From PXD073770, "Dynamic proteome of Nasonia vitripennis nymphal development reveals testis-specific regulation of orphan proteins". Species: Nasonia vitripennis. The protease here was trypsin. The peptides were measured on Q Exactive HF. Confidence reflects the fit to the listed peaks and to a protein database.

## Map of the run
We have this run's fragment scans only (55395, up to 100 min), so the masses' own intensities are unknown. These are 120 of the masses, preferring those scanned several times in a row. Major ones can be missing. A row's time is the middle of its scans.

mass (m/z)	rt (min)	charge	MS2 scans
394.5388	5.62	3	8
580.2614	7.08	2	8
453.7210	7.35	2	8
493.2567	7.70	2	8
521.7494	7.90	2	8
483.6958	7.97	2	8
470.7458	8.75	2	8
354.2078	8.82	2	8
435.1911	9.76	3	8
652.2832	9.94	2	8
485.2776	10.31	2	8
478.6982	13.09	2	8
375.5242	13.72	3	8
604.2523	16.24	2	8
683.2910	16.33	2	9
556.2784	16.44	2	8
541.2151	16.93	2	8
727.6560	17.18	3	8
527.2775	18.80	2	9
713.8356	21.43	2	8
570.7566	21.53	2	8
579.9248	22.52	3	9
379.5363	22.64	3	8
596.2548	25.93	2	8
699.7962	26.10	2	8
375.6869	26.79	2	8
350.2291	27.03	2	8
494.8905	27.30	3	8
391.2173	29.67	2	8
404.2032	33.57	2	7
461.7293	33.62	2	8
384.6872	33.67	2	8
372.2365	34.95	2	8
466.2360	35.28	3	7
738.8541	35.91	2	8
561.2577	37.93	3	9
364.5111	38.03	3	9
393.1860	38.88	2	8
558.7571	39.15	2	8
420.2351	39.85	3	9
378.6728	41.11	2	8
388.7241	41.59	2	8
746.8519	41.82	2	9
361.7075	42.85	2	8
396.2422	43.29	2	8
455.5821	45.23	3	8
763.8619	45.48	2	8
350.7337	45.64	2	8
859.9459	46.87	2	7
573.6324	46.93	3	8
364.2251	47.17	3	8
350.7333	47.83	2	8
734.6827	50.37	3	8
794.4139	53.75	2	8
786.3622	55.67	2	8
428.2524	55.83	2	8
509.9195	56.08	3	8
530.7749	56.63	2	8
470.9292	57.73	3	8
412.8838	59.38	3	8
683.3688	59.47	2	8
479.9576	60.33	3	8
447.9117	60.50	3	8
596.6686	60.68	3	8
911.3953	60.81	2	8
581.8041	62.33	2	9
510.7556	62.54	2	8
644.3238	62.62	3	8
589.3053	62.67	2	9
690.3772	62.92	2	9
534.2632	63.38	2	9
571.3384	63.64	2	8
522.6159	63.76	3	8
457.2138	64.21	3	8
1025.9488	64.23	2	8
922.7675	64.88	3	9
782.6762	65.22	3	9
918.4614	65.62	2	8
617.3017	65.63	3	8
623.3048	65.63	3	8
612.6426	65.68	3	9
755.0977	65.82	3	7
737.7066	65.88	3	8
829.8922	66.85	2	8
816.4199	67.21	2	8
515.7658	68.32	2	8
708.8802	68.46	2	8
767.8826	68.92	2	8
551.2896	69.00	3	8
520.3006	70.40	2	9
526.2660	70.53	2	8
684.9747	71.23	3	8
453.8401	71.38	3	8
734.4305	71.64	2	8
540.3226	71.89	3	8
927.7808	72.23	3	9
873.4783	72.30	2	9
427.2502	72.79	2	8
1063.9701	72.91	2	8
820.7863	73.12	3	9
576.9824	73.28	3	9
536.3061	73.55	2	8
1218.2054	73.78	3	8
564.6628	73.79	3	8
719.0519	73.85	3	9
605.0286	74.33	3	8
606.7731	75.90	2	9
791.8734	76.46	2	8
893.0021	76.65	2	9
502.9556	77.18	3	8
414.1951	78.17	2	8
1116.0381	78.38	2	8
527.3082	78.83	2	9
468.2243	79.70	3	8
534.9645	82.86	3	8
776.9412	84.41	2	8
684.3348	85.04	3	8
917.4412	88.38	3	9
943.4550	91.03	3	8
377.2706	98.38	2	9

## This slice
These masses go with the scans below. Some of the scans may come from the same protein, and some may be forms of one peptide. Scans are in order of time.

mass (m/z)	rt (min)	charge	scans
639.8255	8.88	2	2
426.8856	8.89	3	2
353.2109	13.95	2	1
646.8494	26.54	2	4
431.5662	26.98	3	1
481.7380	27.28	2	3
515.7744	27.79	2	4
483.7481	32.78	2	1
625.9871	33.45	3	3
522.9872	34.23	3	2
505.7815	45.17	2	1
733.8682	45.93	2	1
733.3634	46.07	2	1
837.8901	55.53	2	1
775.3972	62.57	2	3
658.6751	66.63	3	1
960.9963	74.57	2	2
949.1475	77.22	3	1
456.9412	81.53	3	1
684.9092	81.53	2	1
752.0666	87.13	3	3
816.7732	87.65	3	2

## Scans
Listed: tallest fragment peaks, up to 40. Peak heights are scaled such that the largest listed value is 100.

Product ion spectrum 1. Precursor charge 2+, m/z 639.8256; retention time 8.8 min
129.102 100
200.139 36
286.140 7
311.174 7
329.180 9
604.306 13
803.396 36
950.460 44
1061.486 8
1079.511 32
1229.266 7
Interpretation: AKEFAQNSAGQK
Est. probability: 90%
Source protein: Hypoxia up-regulated protein 1 (A0A7M7H442)
Identified fragments:
y1-H2O 129.102
b2 200.139
b3-H2O 311.174
b3 329.180
y6 604.306
y8 803.396
y9 950.460
y10-H2O 1061.486
y10 1079.511

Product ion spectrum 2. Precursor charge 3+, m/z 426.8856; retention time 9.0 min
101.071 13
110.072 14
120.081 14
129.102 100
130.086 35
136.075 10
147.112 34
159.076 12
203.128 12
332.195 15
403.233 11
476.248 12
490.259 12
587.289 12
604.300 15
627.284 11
Interpretation: AKEFAQNSAGQK
Est. probability: 99%
Source protein: Hypoxia up-regulated protein 1 (A0A7M7H442)
Identified fragments:
Imm-Q 101.071
Imm-F 120.081
y1-H2O 129.102
y1-NH3 130.086
y1 147.112
internal SA 159.076
y3 332.195
y4 403.233
b4 476.248
y5 490.259
y6-NH3 587.289
y6 604.300

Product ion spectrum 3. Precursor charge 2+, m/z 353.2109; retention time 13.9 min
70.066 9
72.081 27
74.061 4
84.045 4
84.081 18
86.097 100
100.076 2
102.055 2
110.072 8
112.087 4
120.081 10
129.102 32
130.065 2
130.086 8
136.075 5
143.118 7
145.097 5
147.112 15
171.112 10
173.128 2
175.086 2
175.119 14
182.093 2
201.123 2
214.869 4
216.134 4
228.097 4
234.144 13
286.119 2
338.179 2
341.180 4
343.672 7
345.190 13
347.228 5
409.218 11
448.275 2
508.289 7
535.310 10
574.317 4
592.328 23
Interpretation: LGSTISK
Est. probability: 99%
Source protein: Hypoxia up-regulated protein 1 (A0A7M7H442)
Identified fragments:
Imm-T 74.061
Imm-K-NH3 84.081
Imm-L/I 86.097
y1-H2O 129.102
y1-NH3 130.086
a2 143.118
y1 147.112
b2 171.112
internal IS-CO 173.128
internal IS 201.123
y2-H2O 216.134
y2 234.144
b4-H2O 341.180
y3 347.228
y4 448.275
y5 535.310
y6-H2O 574.317
y6 592.328

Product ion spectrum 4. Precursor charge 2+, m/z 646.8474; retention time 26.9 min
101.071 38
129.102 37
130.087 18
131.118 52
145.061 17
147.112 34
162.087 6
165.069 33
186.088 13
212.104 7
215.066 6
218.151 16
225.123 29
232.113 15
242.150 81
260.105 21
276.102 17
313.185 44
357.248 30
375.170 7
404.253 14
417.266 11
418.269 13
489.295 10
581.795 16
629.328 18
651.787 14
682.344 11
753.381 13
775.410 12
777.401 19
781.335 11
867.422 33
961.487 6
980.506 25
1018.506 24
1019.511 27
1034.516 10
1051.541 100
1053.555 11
Interpretation: LQALNAYDKEK
Est. probability: 99%
Source protein: Hypoxia up-regulated protein 1 (A0A7M7H442)
Identified fragments:
Imm-Q 101.071
y1-H2O 129.102
y1-NH3 130.087
y1 147.112
internal NA 186.088
b2-NH3 225.123
b2 242.150
b3 313.185
y3 404.253
y10-NH3 2+ 581.795
y5 682.344
y6 753.381
y7 867.422
y8 980.506
y9-NH3 1034.516
y9 1051.541

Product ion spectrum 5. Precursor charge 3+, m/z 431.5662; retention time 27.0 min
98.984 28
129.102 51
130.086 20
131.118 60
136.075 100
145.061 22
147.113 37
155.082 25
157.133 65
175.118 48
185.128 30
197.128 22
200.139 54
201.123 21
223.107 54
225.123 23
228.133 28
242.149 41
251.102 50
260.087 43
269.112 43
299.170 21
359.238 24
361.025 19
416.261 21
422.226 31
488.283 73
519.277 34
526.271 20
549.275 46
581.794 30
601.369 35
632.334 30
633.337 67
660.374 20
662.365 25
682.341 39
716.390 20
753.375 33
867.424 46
Same neutral mass as scan 4, in a different charge state and at about the same time. Recurring here: that scan's b2, y1, y5, y6 and y7.
Interpretation: LQALNAYDKEK
Est. probability: 99%
Source protein: Hypoxia up-regulated protein 1 (A0A7M7H442)
Identified fragments:
y1-H2O 129.102
y1-NH3 130.086
Imm-Y 136.075
y1 147.113
b2-NH3 225.123
b2 242.149
internal ALN 299.170
y4 519.277
y9 2+ 526.271
y10-NH3 2+ 581.794
y5 682.341
y6 753.375
y7 867.424

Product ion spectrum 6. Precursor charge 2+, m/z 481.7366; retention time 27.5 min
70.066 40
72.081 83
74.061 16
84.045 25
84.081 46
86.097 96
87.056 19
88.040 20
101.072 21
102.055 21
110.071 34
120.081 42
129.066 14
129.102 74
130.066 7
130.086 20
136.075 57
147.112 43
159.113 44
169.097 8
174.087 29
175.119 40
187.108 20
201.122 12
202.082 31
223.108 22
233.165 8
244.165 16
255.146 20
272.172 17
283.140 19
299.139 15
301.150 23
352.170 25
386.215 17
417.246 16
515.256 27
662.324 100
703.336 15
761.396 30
Interpretation: NSVFENPR
Est. probability: 99%
Source protein: Hypoxia up-regulated protein 1 (A0A7M7H442)
Identified fragments:
Imm-P 70.066
Imm-V 72.081
Imm-E-H2O 84.045
a1 87.056
Imm-E 102.055
Imm-F 120.081
internal SV-CO 159.113
internal SV-H2O 169.097
a2 174.087
y1 175.119
internal SV 187.108
b2 202.082
y2-NH3 255.146
y2 272.172
b3-H2O 283.140
b3 301.150
y3 386.215
y4 515.256
y5 662.324
y6 761.396

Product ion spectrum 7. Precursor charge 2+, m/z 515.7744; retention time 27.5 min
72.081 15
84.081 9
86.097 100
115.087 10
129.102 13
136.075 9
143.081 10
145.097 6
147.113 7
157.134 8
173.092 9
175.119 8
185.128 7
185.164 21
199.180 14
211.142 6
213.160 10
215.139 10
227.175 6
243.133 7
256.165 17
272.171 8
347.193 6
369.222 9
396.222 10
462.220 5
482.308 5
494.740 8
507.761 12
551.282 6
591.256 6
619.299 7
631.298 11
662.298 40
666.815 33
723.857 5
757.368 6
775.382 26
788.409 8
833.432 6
Interpretation: AAIIAEDAEK
Est. probability: 99%
Source protein: Hypoxia up-regulated protein 1 (A0A7M7H442)
Identified fragments:
Imm-K-NH3 84.081
Imm-L/I 86.097
a2 115.087
y1-H2O 129.102
b2 143.081
y1 147.113
internal AI-CO 157.134
internal AI 185.128
internal II-CO 199.180
internal II 227.175
b3 256.165
y3 347.193
y4 462.220
y5 591.256
y6 662.298
y7-H2O 757.368
y7 775.382

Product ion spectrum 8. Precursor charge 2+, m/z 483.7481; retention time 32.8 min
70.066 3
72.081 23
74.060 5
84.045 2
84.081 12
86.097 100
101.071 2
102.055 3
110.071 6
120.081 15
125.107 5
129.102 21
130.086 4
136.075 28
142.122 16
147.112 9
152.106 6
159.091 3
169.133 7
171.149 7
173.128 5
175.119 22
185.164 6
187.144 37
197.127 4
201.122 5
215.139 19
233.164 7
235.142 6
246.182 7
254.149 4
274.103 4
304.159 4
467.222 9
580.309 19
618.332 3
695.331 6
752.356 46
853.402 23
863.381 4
Interpretation: LTGDLYER
Est. probability: 99%
Source protein: Hypoxia up-regulated protein 1 (A0A7M7H442)
Identified fragments:
Imm-T 74.060
Imm-E-H2O 84.045
Imm-L/I 86.097
Imm-E 102.055
Imm-Y 136.075
y1 175.119
a2 187.144
b2-H2O 197.127
b2 215.139
b3-H2O 254.149
internal TGD 274.103
y2 304.159
y3 467.222
y4 580.309
y5 695.331
y6 752.356
y7 853.402

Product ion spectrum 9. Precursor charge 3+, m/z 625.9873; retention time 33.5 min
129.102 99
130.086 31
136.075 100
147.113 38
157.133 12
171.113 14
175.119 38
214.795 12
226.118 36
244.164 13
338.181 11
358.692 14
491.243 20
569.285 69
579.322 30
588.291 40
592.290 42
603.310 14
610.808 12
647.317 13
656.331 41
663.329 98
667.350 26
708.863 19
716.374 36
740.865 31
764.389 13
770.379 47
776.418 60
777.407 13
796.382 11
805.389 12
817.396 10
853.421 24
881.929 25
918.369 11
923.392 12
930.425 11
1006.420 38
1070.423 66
Interpretation: LGPQM[Oxidation]LSNDKLATSQEK
Est. probability: 99%
Source protein: Hypoxia up-regulated protein 1 (A0A7M7H442)
Identified fragments:
y1-H2O 129.102
y1-NH3 130.086
y1 147.113
b2 171.113
y4 491.243
y15 3+ 569.285
y16 3+ 588.291
y5 592.290
y11 2+ 610.808
y6 663.329
y12 2+ 667.350
y13-CH4SO 2+ 708.863
y13 2+ 740.865
y7 776.418
y14-NH3 2+ 796.382
y15 2+ 853.421
y16 2+ 881.929

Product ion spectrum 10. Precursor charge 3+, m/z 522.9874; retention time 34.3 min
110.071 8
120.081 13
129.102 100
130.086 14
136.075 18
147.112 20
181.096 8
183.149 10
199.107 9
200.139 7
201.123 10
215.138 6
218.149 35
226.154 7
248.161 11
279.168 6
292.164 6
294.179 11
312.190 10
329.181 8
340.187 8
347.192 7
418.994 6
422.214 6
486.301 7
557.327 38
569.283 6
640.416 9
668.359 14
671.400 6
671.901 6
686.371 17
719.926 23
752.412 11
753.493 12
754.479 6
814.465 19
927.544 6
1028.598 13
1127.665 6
Interpretation: KPTIVTIKEPIEAK
Est. probability: 99%
Source protein: Hypoxia up-regulated protein 1 (A0A7M7H442)
Identified fragments:
y1-H2O 129.102
y1-NH3 130.086
y1 147.112
internal PT-H2O 181.096
internal PT 199.107
y2-H2O 200.139
y2-NH3 201.123
internal TI 215.138
y2 218.149
b2 226.154
y5 2+ 279.168
b6-NH3 2+ 312.190
y3-H2O 329.181
internal EPI 340.187
y3 347.192
y5 557.327
y6-H2O 668.359
y12 2+ 671.400
y12 2+ M+1 671.901
y6 686.371
y13 2+ 719.926
y7 814.465
y8 927.544
y9 1028.598
y10 1127.665

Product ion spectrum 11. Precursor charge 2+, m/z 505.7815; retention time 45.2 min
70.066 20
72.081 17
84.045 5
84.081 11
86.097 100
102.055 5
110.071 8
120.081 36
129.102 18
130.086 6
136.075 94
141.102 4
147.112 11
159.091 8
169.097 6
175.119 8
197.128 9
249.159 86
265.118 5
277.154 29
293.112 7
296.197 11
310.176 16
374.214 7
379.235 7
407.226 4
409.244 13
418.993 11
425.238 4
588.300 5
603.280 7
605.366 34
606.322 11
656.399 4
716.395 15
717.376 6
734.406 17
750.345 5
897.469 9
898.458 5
Interpretation: LYEPVVYK
Est. probability: 99%
Source protein: Hypoxia up-regulated protein 1 (A0A7M7H442)
Identified fragments:
Imm-P 70.066
Imm-V 72.081
Imm-E-H2O 84.045
Imm-K-NH3 84.081
Imm-L/I 86.097
Imm-E 102.055
y1-H2O 129.102
y1-NH3 130.086
Imm-Y 136.075
y1 147.112
internal PV 197.128
a2 249.159
internal YE-CO 265.118
b2 277.154
internal YE 293.112
internal PVV 296.197
y2 310.176
y3 409.244
internal EPVV 425.238
y5 605.366
y6-H2O 716.395
y6-NH3 717.376
y6 734.406
y7 897.469

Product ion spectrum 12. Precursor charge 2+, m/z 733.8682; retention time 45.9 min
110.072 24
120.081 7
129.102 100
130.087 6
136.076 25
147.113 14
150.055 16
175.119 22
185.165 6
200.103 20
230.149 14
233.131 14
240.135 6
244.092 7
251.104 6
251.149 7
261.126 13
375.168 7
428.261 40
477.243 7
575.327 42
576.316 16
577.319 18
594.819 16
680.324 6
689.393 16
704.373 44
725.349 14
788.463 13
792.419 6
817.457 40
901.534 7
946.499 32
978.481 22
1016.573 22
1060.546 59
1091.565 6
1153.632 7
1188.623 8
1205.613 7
Interpretation: M[Oxidation]LNIADSAVTTGTR with an M+1 precursor
Est. probability: 75%
Source protein: Sema domain-containing protein (A0A7M7QRF8), if the peptide is right
Identified fragments:
y1 175.119
a2 233.131
b2 261.126
b3 375.168
y8 792.419
y10 978.481
y11 1091.565
y12 1205.613

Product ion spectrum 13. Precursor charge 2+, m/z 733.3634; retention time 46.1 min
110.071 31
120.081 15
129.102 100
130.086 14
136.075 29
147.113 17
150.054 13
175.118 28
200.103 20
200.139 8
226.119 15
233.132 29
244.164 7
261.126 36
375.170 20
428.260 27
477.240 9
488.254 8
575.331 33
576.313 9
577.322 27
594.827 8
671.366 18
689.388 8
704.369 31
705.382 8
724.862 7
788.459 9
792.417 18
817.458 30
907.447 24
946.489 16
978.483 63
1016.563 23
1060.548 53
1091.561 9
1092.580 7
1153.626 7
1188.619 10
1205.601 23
Interpretation: M[Oxidation]LNIADSAVTTGTR
Est. probability: 90%
Source protein: Sema domain-containing protein (A0A7M7QRF8)
Identified fragments:
y1 175.118
a2 233.132
b2 261.126
b3 375.170
b4 488.254
y7 705.382
prec-NH3 2+ 724.862
y8 792.417
y9 907.447
y10 978.483
y11 1091.561
y12 1205.601

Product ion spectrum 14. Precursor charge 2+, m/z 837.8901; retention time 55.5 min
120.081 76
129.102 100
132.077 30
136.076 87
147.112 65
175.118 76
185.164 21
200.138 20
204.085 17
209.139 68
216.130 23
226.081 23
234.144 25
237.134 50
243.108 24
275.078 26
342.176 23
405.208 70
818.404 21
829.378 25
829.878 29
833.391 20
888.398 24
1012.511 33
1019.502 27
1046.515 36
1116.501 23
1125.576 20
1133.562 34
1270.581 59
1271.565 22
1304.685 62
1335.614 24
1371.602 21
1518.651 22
Interpretation: RFPYYDIEADTER
Est. probability: 90%
Source protein: Hypoxia up-regulated protein 1 (A0A7M7H442)
Identified fragments:
Imm-F 120.081
Imm-Y 136.076
y1 175.118
y3 405.208
prec-NH3 2+ 829.378
prec-NH3 2+ M+1 829.878
y7 833.391
b10 1270.581
b11 1371.602
y12 1518.651

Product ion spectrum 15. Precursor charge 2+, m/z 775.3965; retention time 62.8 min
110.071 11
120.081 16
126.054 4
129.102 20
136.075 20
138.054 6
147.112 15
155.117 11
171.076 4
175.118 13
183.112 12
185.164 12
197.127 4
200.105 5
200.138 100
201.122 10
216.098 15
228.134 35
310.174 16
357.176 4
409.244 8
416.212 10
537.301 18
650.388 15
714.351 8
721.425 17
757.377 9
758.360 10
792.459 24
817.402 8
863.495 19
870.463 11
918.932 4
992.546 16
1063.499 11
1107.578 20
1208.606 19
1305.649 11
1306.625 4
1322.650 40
Interpretation: NINTDEAAALGAVYK
Est. probability: 99%
Source protein: Hypoxia up-regulated protein 1 (A0A7M7H442)
Identified fragments:
y1-H2O 129.102
Imm-Y 136.075
y1 147.112
a2 200.138
internal NT 216.098
b2 228.134
y2 310.174
y3 409.244
y5 537.301
y6 650.388
y7 721.425
y8 792.459
y9 863.495
y10 992.546
y11 1107.578
y12 1208.606
y13-NH3 1305.649
y13 1322.650

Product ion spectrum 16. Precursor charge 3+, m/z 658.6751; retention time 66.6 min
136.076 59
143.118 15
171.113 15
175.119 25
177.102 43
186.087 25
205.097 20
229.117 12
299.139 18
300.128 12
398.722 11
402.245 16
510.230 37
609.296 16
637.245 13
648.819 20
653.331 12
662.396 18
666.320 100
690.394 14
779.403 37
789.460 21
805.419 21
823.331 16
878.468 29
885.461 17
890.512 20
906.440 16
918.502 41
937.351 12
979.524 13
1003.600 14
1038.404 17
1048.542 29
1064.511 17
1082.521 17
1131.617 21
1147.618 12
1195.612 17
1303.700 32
Interpretation: GFVETHPQVSILGVGYDR
Est. probability: 99%
Source protein: Hypoxia up-regulated protein 1 (A0A7M7H442)
Identified fragments:
Imm-Y 136.076
internal LG-CO 143.118
internal LG 171.113
y1 175.119
a2 177.102
b2 205.097
internal VE 229.117
y4 510.230
y5 609.296
y6 666.320
y7 779.403
y16 2+ 885.461
y9 979.524
b10-H2O 1064.511
b10 1082.521
b11 1195.612
y12 1303.700
Likely also present: GQNVLDTGFPIR [z=2] - b2 186.087, b3 300.128, y6 690.394, y7 805.419, y8 918.502, y10 1131.617

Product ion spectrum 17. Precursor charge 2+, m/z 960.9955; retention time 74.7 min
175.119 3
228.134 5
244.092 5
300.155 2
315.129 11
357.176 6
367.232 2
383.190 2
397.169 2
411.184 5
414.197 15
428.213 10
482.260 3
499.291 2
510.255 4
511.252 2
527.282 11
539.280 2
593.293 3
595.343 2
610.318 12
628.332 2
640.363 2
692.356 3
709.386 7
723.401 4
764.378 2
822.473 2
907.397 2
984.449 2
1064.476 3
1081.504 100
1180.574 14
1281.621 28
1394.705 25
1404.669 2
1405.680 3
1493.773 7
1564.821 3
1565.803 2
Interpretation: INEAVITVPGYFNQAER
Est. probability: 99%
Source protein: Hypoxia up-regulated protein 1 (A0A7M7H442)
Identified fragments:
y1 175.119
b2 228.134
internal NE 244.092
internal EAV 300.155
internal NEA 315.129
b3 357.176
b4-NH3 411.184
internal NEAV 414.197
b4 428.213
b5-NH3 510.255
b5 527.282
b6 640.363
b7-H2O 723.401
b8-H2O 822.473
y8 984.449
y9-NH3 1064.476
y9 1081.504
y10 1180.574
y11 1281.621
y12 1394.705
y13 1493.773
y14 1564.821

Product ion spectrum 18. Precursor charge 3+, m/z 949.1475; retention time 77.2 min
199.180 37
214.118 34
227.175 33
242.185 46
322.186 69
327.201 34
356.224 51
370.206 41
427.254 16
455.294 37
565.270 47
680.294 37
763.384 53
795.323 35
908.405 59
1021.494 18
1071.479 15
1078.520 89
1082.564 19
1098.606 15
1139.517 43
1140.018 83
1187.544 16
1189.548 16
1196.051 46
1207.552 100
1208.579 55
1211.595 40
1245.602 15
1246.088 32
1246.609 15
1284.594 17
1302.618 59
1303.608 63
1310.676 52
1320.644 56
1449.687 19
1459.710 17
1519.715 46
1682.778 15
Interpretation: LKNVLSANADHYAQIEGLLDDQDFR
Est. probability: 90%
Source protein: Hypoxia up-regulated protein 1 (A0A7M7H442)
Identified fragments:
internal LL-CO 199.180
internal NV 214.118
internal LL 227.175
b2 242.185
y2 322.186
internal NVL 327.201
b3 356.224
b4 455.294
y4 565.270
y5 680.294
b14 2+ 763.384
y6 795.323
y7 908.405
y8 1021.494
y9 1078.520
y20 2+ 1139.517
y20 2+ M+1 1140.018
y21-NH3 2+ 1187.544
y10-H2O 1189.548
y21 2+ 1196.051
y10 1207.552
y22 2+ 1245.602
y23 2+ 1302.618
y11-NH3 1303.608
y11 1320.644
y13 1519.715
y14 1682.778

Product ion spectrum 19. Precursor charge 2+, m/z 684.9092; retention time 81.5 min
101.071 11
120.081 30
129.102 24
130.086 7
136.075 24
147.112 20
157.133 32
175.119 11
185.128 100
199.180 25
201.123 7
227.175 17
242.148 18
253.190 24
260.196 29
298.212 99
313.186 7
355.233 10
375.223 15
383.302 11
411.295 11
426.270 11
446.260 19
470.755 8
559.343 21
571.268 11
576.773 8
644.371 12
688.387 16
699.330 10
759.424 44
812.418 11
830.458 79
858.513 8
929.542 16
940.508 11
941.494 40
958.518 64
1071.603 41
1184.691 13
Interpretation: LALLQAAELADIK
Est. probability: 99%
Source protein: Hypoxia up-regulated protein 1 (A0A7M7H442)
Identified fragments:
Imm-Q 101.071
y1-H2O 129.102
y1-NH3 130.086
y1 147.112
a2 157.133
b2 185.128
internal LL-CO 199.180
internal LL 227.175
internal LQ 242.148
y2 260.196
b3 298.212
internal LQA 313.186
internal LLQ 355.233
y3 375.223
a4 383.302
b4 411.295
internal ALLQ 426.270
y4 446.260
y9-H2O 2+ 470.755
y5 559.343
y6 688.387
y7 759.424
y8 830.458
y9-H2O 940.508
y9-NH3 941.494
y9 958.518
y10 1071.603
y11 1184.691

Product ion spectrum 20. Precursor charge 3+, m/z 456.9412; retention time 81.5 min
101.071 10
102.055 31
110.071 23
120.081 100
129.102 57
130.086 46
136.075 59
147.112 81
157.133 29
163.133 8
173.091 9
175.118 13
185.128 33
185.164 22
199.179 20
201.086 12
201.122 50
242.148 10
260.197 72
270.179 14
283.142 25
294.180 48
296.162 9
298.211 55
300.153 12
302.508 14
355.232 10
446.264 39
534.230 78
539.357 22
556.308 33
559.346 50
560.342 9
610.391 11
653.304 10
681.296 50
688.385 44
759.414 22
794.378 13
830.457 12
The same neutral mass as scan 19, in a different charge state and at about the same time. The peaks in common include scan 19's b3, y1, y2, y4, y5, y6, y7 and y8.
Interpretation: LALLQAAELADIK
Est. probability: 99%
Source protein: Hypoxia up-regulated protein 1 (A0A7M7H442)
Identified fragments:
Imm-Q 101.071
Imm-E 102.055
y1-H2O 129.102
y1-NH3 130.086
y1 147.112
a2 157.133
internal AE-CO 173.091
b2 185.128
internal AE 201.086
internal LQ 242.148
y2 260.197
b3 298.211
internal LAD 300.153
internal LLQ 355.232
y4 446.264
b5 539.357
y5 559.346
b6 610.391
y6 688.385
y7 759.414
y8 830.457

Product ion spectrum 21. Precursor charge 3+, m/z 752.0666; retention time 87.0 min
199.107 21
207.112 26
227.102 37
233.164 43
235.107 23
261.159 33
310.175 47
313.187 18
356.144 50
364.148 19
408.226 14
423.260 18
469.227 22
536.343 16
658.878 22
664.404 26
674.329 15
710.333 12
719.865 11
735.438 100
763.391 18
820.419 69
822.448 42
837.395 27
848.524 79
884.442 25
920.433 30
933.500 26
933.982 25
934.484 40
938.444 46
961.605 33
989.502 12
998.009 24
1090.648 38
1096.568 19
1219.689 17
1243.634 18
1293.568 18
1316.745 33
Interpretation: LDKDTTYTPEELLAQLLYK
Est. probability: 99%
Source protein: Hypoxia up-regulated protein 1 (A0A7M7H442)
Identified fragments:
internal TP 199.107
internal PE 227.102
y2 310.175
internal LAQ 313.187
internal PEE 356.144
y3 423.260
internal PEEL 469.227
y4 536.343
y11 2+ 658.878
y5 664.404
b6 674.329
y6 735.438
b7 837.395
y7 848.524
b8-H2O 920.433
b8 938.444
y8 961.605
y9 1090.648
y10 1219.689
y11 1316.745
Likely also present: LFFYLGPYQEVK [z=2] - b2 261.159, b3 408.226, y7 820.419, y8 933.500, y9 1096.568, y10 1243.634

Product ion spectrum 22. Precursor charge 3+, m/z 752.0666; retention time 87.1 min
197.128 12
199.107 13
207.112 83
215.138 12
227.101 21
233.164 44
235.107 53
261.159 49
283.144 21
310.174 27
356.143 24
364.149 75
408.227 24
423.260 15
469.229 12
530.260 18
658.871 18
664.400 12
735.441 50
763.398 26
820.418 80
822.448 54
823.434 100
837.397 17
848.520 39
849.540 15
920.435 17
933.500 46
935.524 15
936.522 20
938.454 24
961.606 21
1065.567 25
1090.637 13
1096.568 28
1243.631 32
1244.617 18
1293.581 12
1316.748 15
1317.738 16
Same precursor as scan 21 and at about the same time. Shared peaks include that scan's y3, y5, y6, y7, y8, y9, y11 and y11 2+.
Interpretation: LDKDTTYTPEELLAQLLYK
Est. probability: 99%
Source protein: Hypoxia up-regulated protein 1 (A0A7M7H442)
Identified fragments:
y2 310.174
internal PEE 356.143
y3 423.260
internal PEEL 469.229
y11 2+ 658.871
y5 664.400
y6 735.441
b7 837.397
y7 848.520
b8-H2O 920.435
b8 938.454
y8 961.606
y9 1090.637
b11 1293.581
y11 1316.748
Likely also present: LFFYLGPYQEVK [z=2] - b2 261.159, b3 408.227, y6 763.398, y7 820.418, y8 933.500, y9 1096.568, y10 1243.631

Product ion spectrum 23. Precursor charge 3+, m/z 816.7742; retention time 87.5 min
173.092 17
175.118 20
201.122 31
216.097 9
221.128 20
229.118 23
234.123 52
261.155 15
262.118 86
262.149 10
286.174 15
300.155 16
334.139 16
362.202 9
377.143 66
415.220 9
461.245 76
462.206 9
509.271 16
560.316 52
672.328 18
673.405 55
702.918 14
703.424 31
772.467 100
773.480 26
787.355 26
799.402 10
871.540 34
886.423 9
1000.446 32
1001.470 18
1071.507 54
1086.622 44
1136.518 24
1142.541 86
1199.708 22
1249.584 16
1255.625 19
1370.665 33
Interpretation: TALETSGLTM[Oxidation]DIISQVVLVGAGTR
Est. probability: 99%
Source protein: Hypoxia up-regulated protein 1 (A0A7M7H442)
Identified fragments:
b2 173.092
y1 175.118
b3 286.174
b4 415.220
y5 461.245
y6 560.316
y7 673.405
y8 772.467
y9 871.540
y11 1086.622
b11 1136.518
y12 1199.708
b12 1249.584
Likely also present: NFDIAANVDYFTNK [z=2] - y2 261.155, b2 262.118, y3 362.202, b3 377.143, y4 509.271, y7 886.423, y9 1071.507, y10 1142.541, y11 1255.625, y12 1370.665

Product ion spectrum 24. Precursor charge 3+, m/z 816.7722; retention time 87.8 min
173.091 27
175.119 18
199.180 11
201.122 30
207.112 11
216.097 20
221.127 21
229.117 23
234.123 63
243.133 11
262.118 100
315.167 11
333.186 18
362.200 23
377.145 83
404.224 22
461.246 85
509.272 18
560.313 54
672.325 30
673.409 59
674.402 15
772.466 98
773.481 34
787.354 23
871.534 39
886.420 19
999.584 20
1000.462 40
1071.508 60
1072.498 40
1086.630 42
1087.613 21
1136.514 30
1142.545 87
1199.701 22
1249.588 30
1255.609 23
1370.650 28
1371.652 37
Same precursor as scan 23 and at about the same time. Recurring here: scan 23's b12, y1, y5, y6, y8, y9, y11 and y12.
Interpretation: TALETSGLTM[Oxidation]DIISQVVLVGAGTR
Est. probability: 99%
Source protein: Hypoxia up-regulated protein 1 (A0A7M7H442)
Identified fragments:
b2 173.091
y1 175.119
internal SQV 315.167
y3 333.186
y4 404.224
y5 461.246
y6 560.313
y8 772.466
y9 871.534
y10 999.584
y11 1086.630
b11 1136.514
y12 1199.701
b12 1249.588
Likely also present: NFDIAANVDYFTNK [z=2] - b2 262.118, y3 362.200, b3 377.145, y4 509.272, y9 1071.508, y10 1142.545, y12 1370.650

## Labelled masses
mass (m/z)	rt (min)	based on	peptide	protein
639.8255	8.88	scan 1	AKEFAQNSAGQK	Hypoxia up-regulated protein 1 (A0A7M7H442)
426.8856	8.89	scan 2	AKEFAQNSAGQK	Hypoxia up-regulated protein 1 (A0A7M7H442)
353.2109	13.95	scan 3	LGSTISK	Hypoxia up-regulated protein 1 (A0A7M7H442)
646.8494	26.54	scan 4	LQALNAYDKEK	Hypoxia up-regulated protein 1 (A0A7M7H442)
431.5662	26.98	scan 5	LQALNAYDKEK	Hypoxia up-regulated protein 1 (A0A7M7H442)
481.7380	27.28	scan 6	NSVFENPR	Hypoxia up-regulated protein 1 (A0A7M7H442)
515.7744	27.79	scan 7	AAIIAEDAEK	Hypoxia up-regulated protein 1 (A0A7M7H442)
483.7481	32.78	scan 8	LTGDLYER	Hypoxia up-regulated protein 1 (A0A7M7H442)
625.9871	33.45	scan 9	LGPQM[Oxidation]LSNDKLATSQEK	Hypoxia up-regulated protein 1 (A0A7M7H442)
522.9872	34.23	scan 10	KPTIVTIKEPIEAK	Hypoxia up-regulated protein 1 (A0A7M7H442)
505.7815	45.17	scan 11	LYEPVVYK	Hypoxia up-regulated protein 1 (A0A7M7H442)
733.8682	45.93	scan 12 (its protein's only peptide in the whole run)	M[Oxidation]LNIADSAVTTGTR with an M+1 precursor (uncertain)	Sema domain-containing protein (A0A7M7QRF8), if the peptide is right (rests on one peptide)
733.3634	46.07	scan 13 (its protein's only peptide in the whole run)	M[Oxidation]LNIADSAVTTGTR	Sema domain-containing protein (A0A7M7QRF8) (rests on one peptide)
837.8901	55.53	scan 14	RFPYYDIEADTER	Hypoxia up-regulated protein 1 (A0A7M7H442)
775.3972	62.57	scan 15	NINTDEAAALGAVYK	Hypoxia up-regulated protein 1 (A0A7M7H442)
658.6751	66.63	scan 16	GFVETHPQVSILGVGYDR	Hypoxia up-regulated protein 1 (A0A7M7H442)
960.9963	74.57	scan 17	INEAVITVPGYFNQAER	Hypoxia up-regulated protein 1 (A0A7M7H442)
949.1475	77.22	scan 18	LKNVLSANADHYAQIEGLLDDQDFR	Hypoxia up-regulated protein 1 (A0A7M7H442)
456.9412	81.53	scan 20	LALLQAAELADIK	Hypoxia up-regulated protein 1 (A0A7M7H442)
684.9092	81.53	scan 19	LALLQAAELADIK	Hypoxia up-regulated protein 1 (A0A7M7H442)
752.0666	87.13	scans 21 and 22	LDKDTTYTPEELLAQLLYK	Hypoxia up-regulated protein 1 (A0A7M7H442)
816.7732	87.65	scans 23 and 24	TALETSGLTM[Oxidation]DIISQVVLVGAGTR	Hypoxia up-regulated protein 1 (A0A7M7H442)

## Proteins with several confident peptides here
- Scans 1, 2, 3, 4, 5, 6, 7, 8, 9, 10, 11, 14, 15, 16, 17, 18, 19, 20, 21, 22, 23 and 24: 17 peptides of Hypoxia up-regulated protein 1 (A0A7M7H442). These scans cover residues 113-125, 132-192, 248-265, 292-299, 311-335, 360-383, 402-416, 568-574, 640-653, 657-684, 712-721, 755-762 and 831-838 of its 938 residues.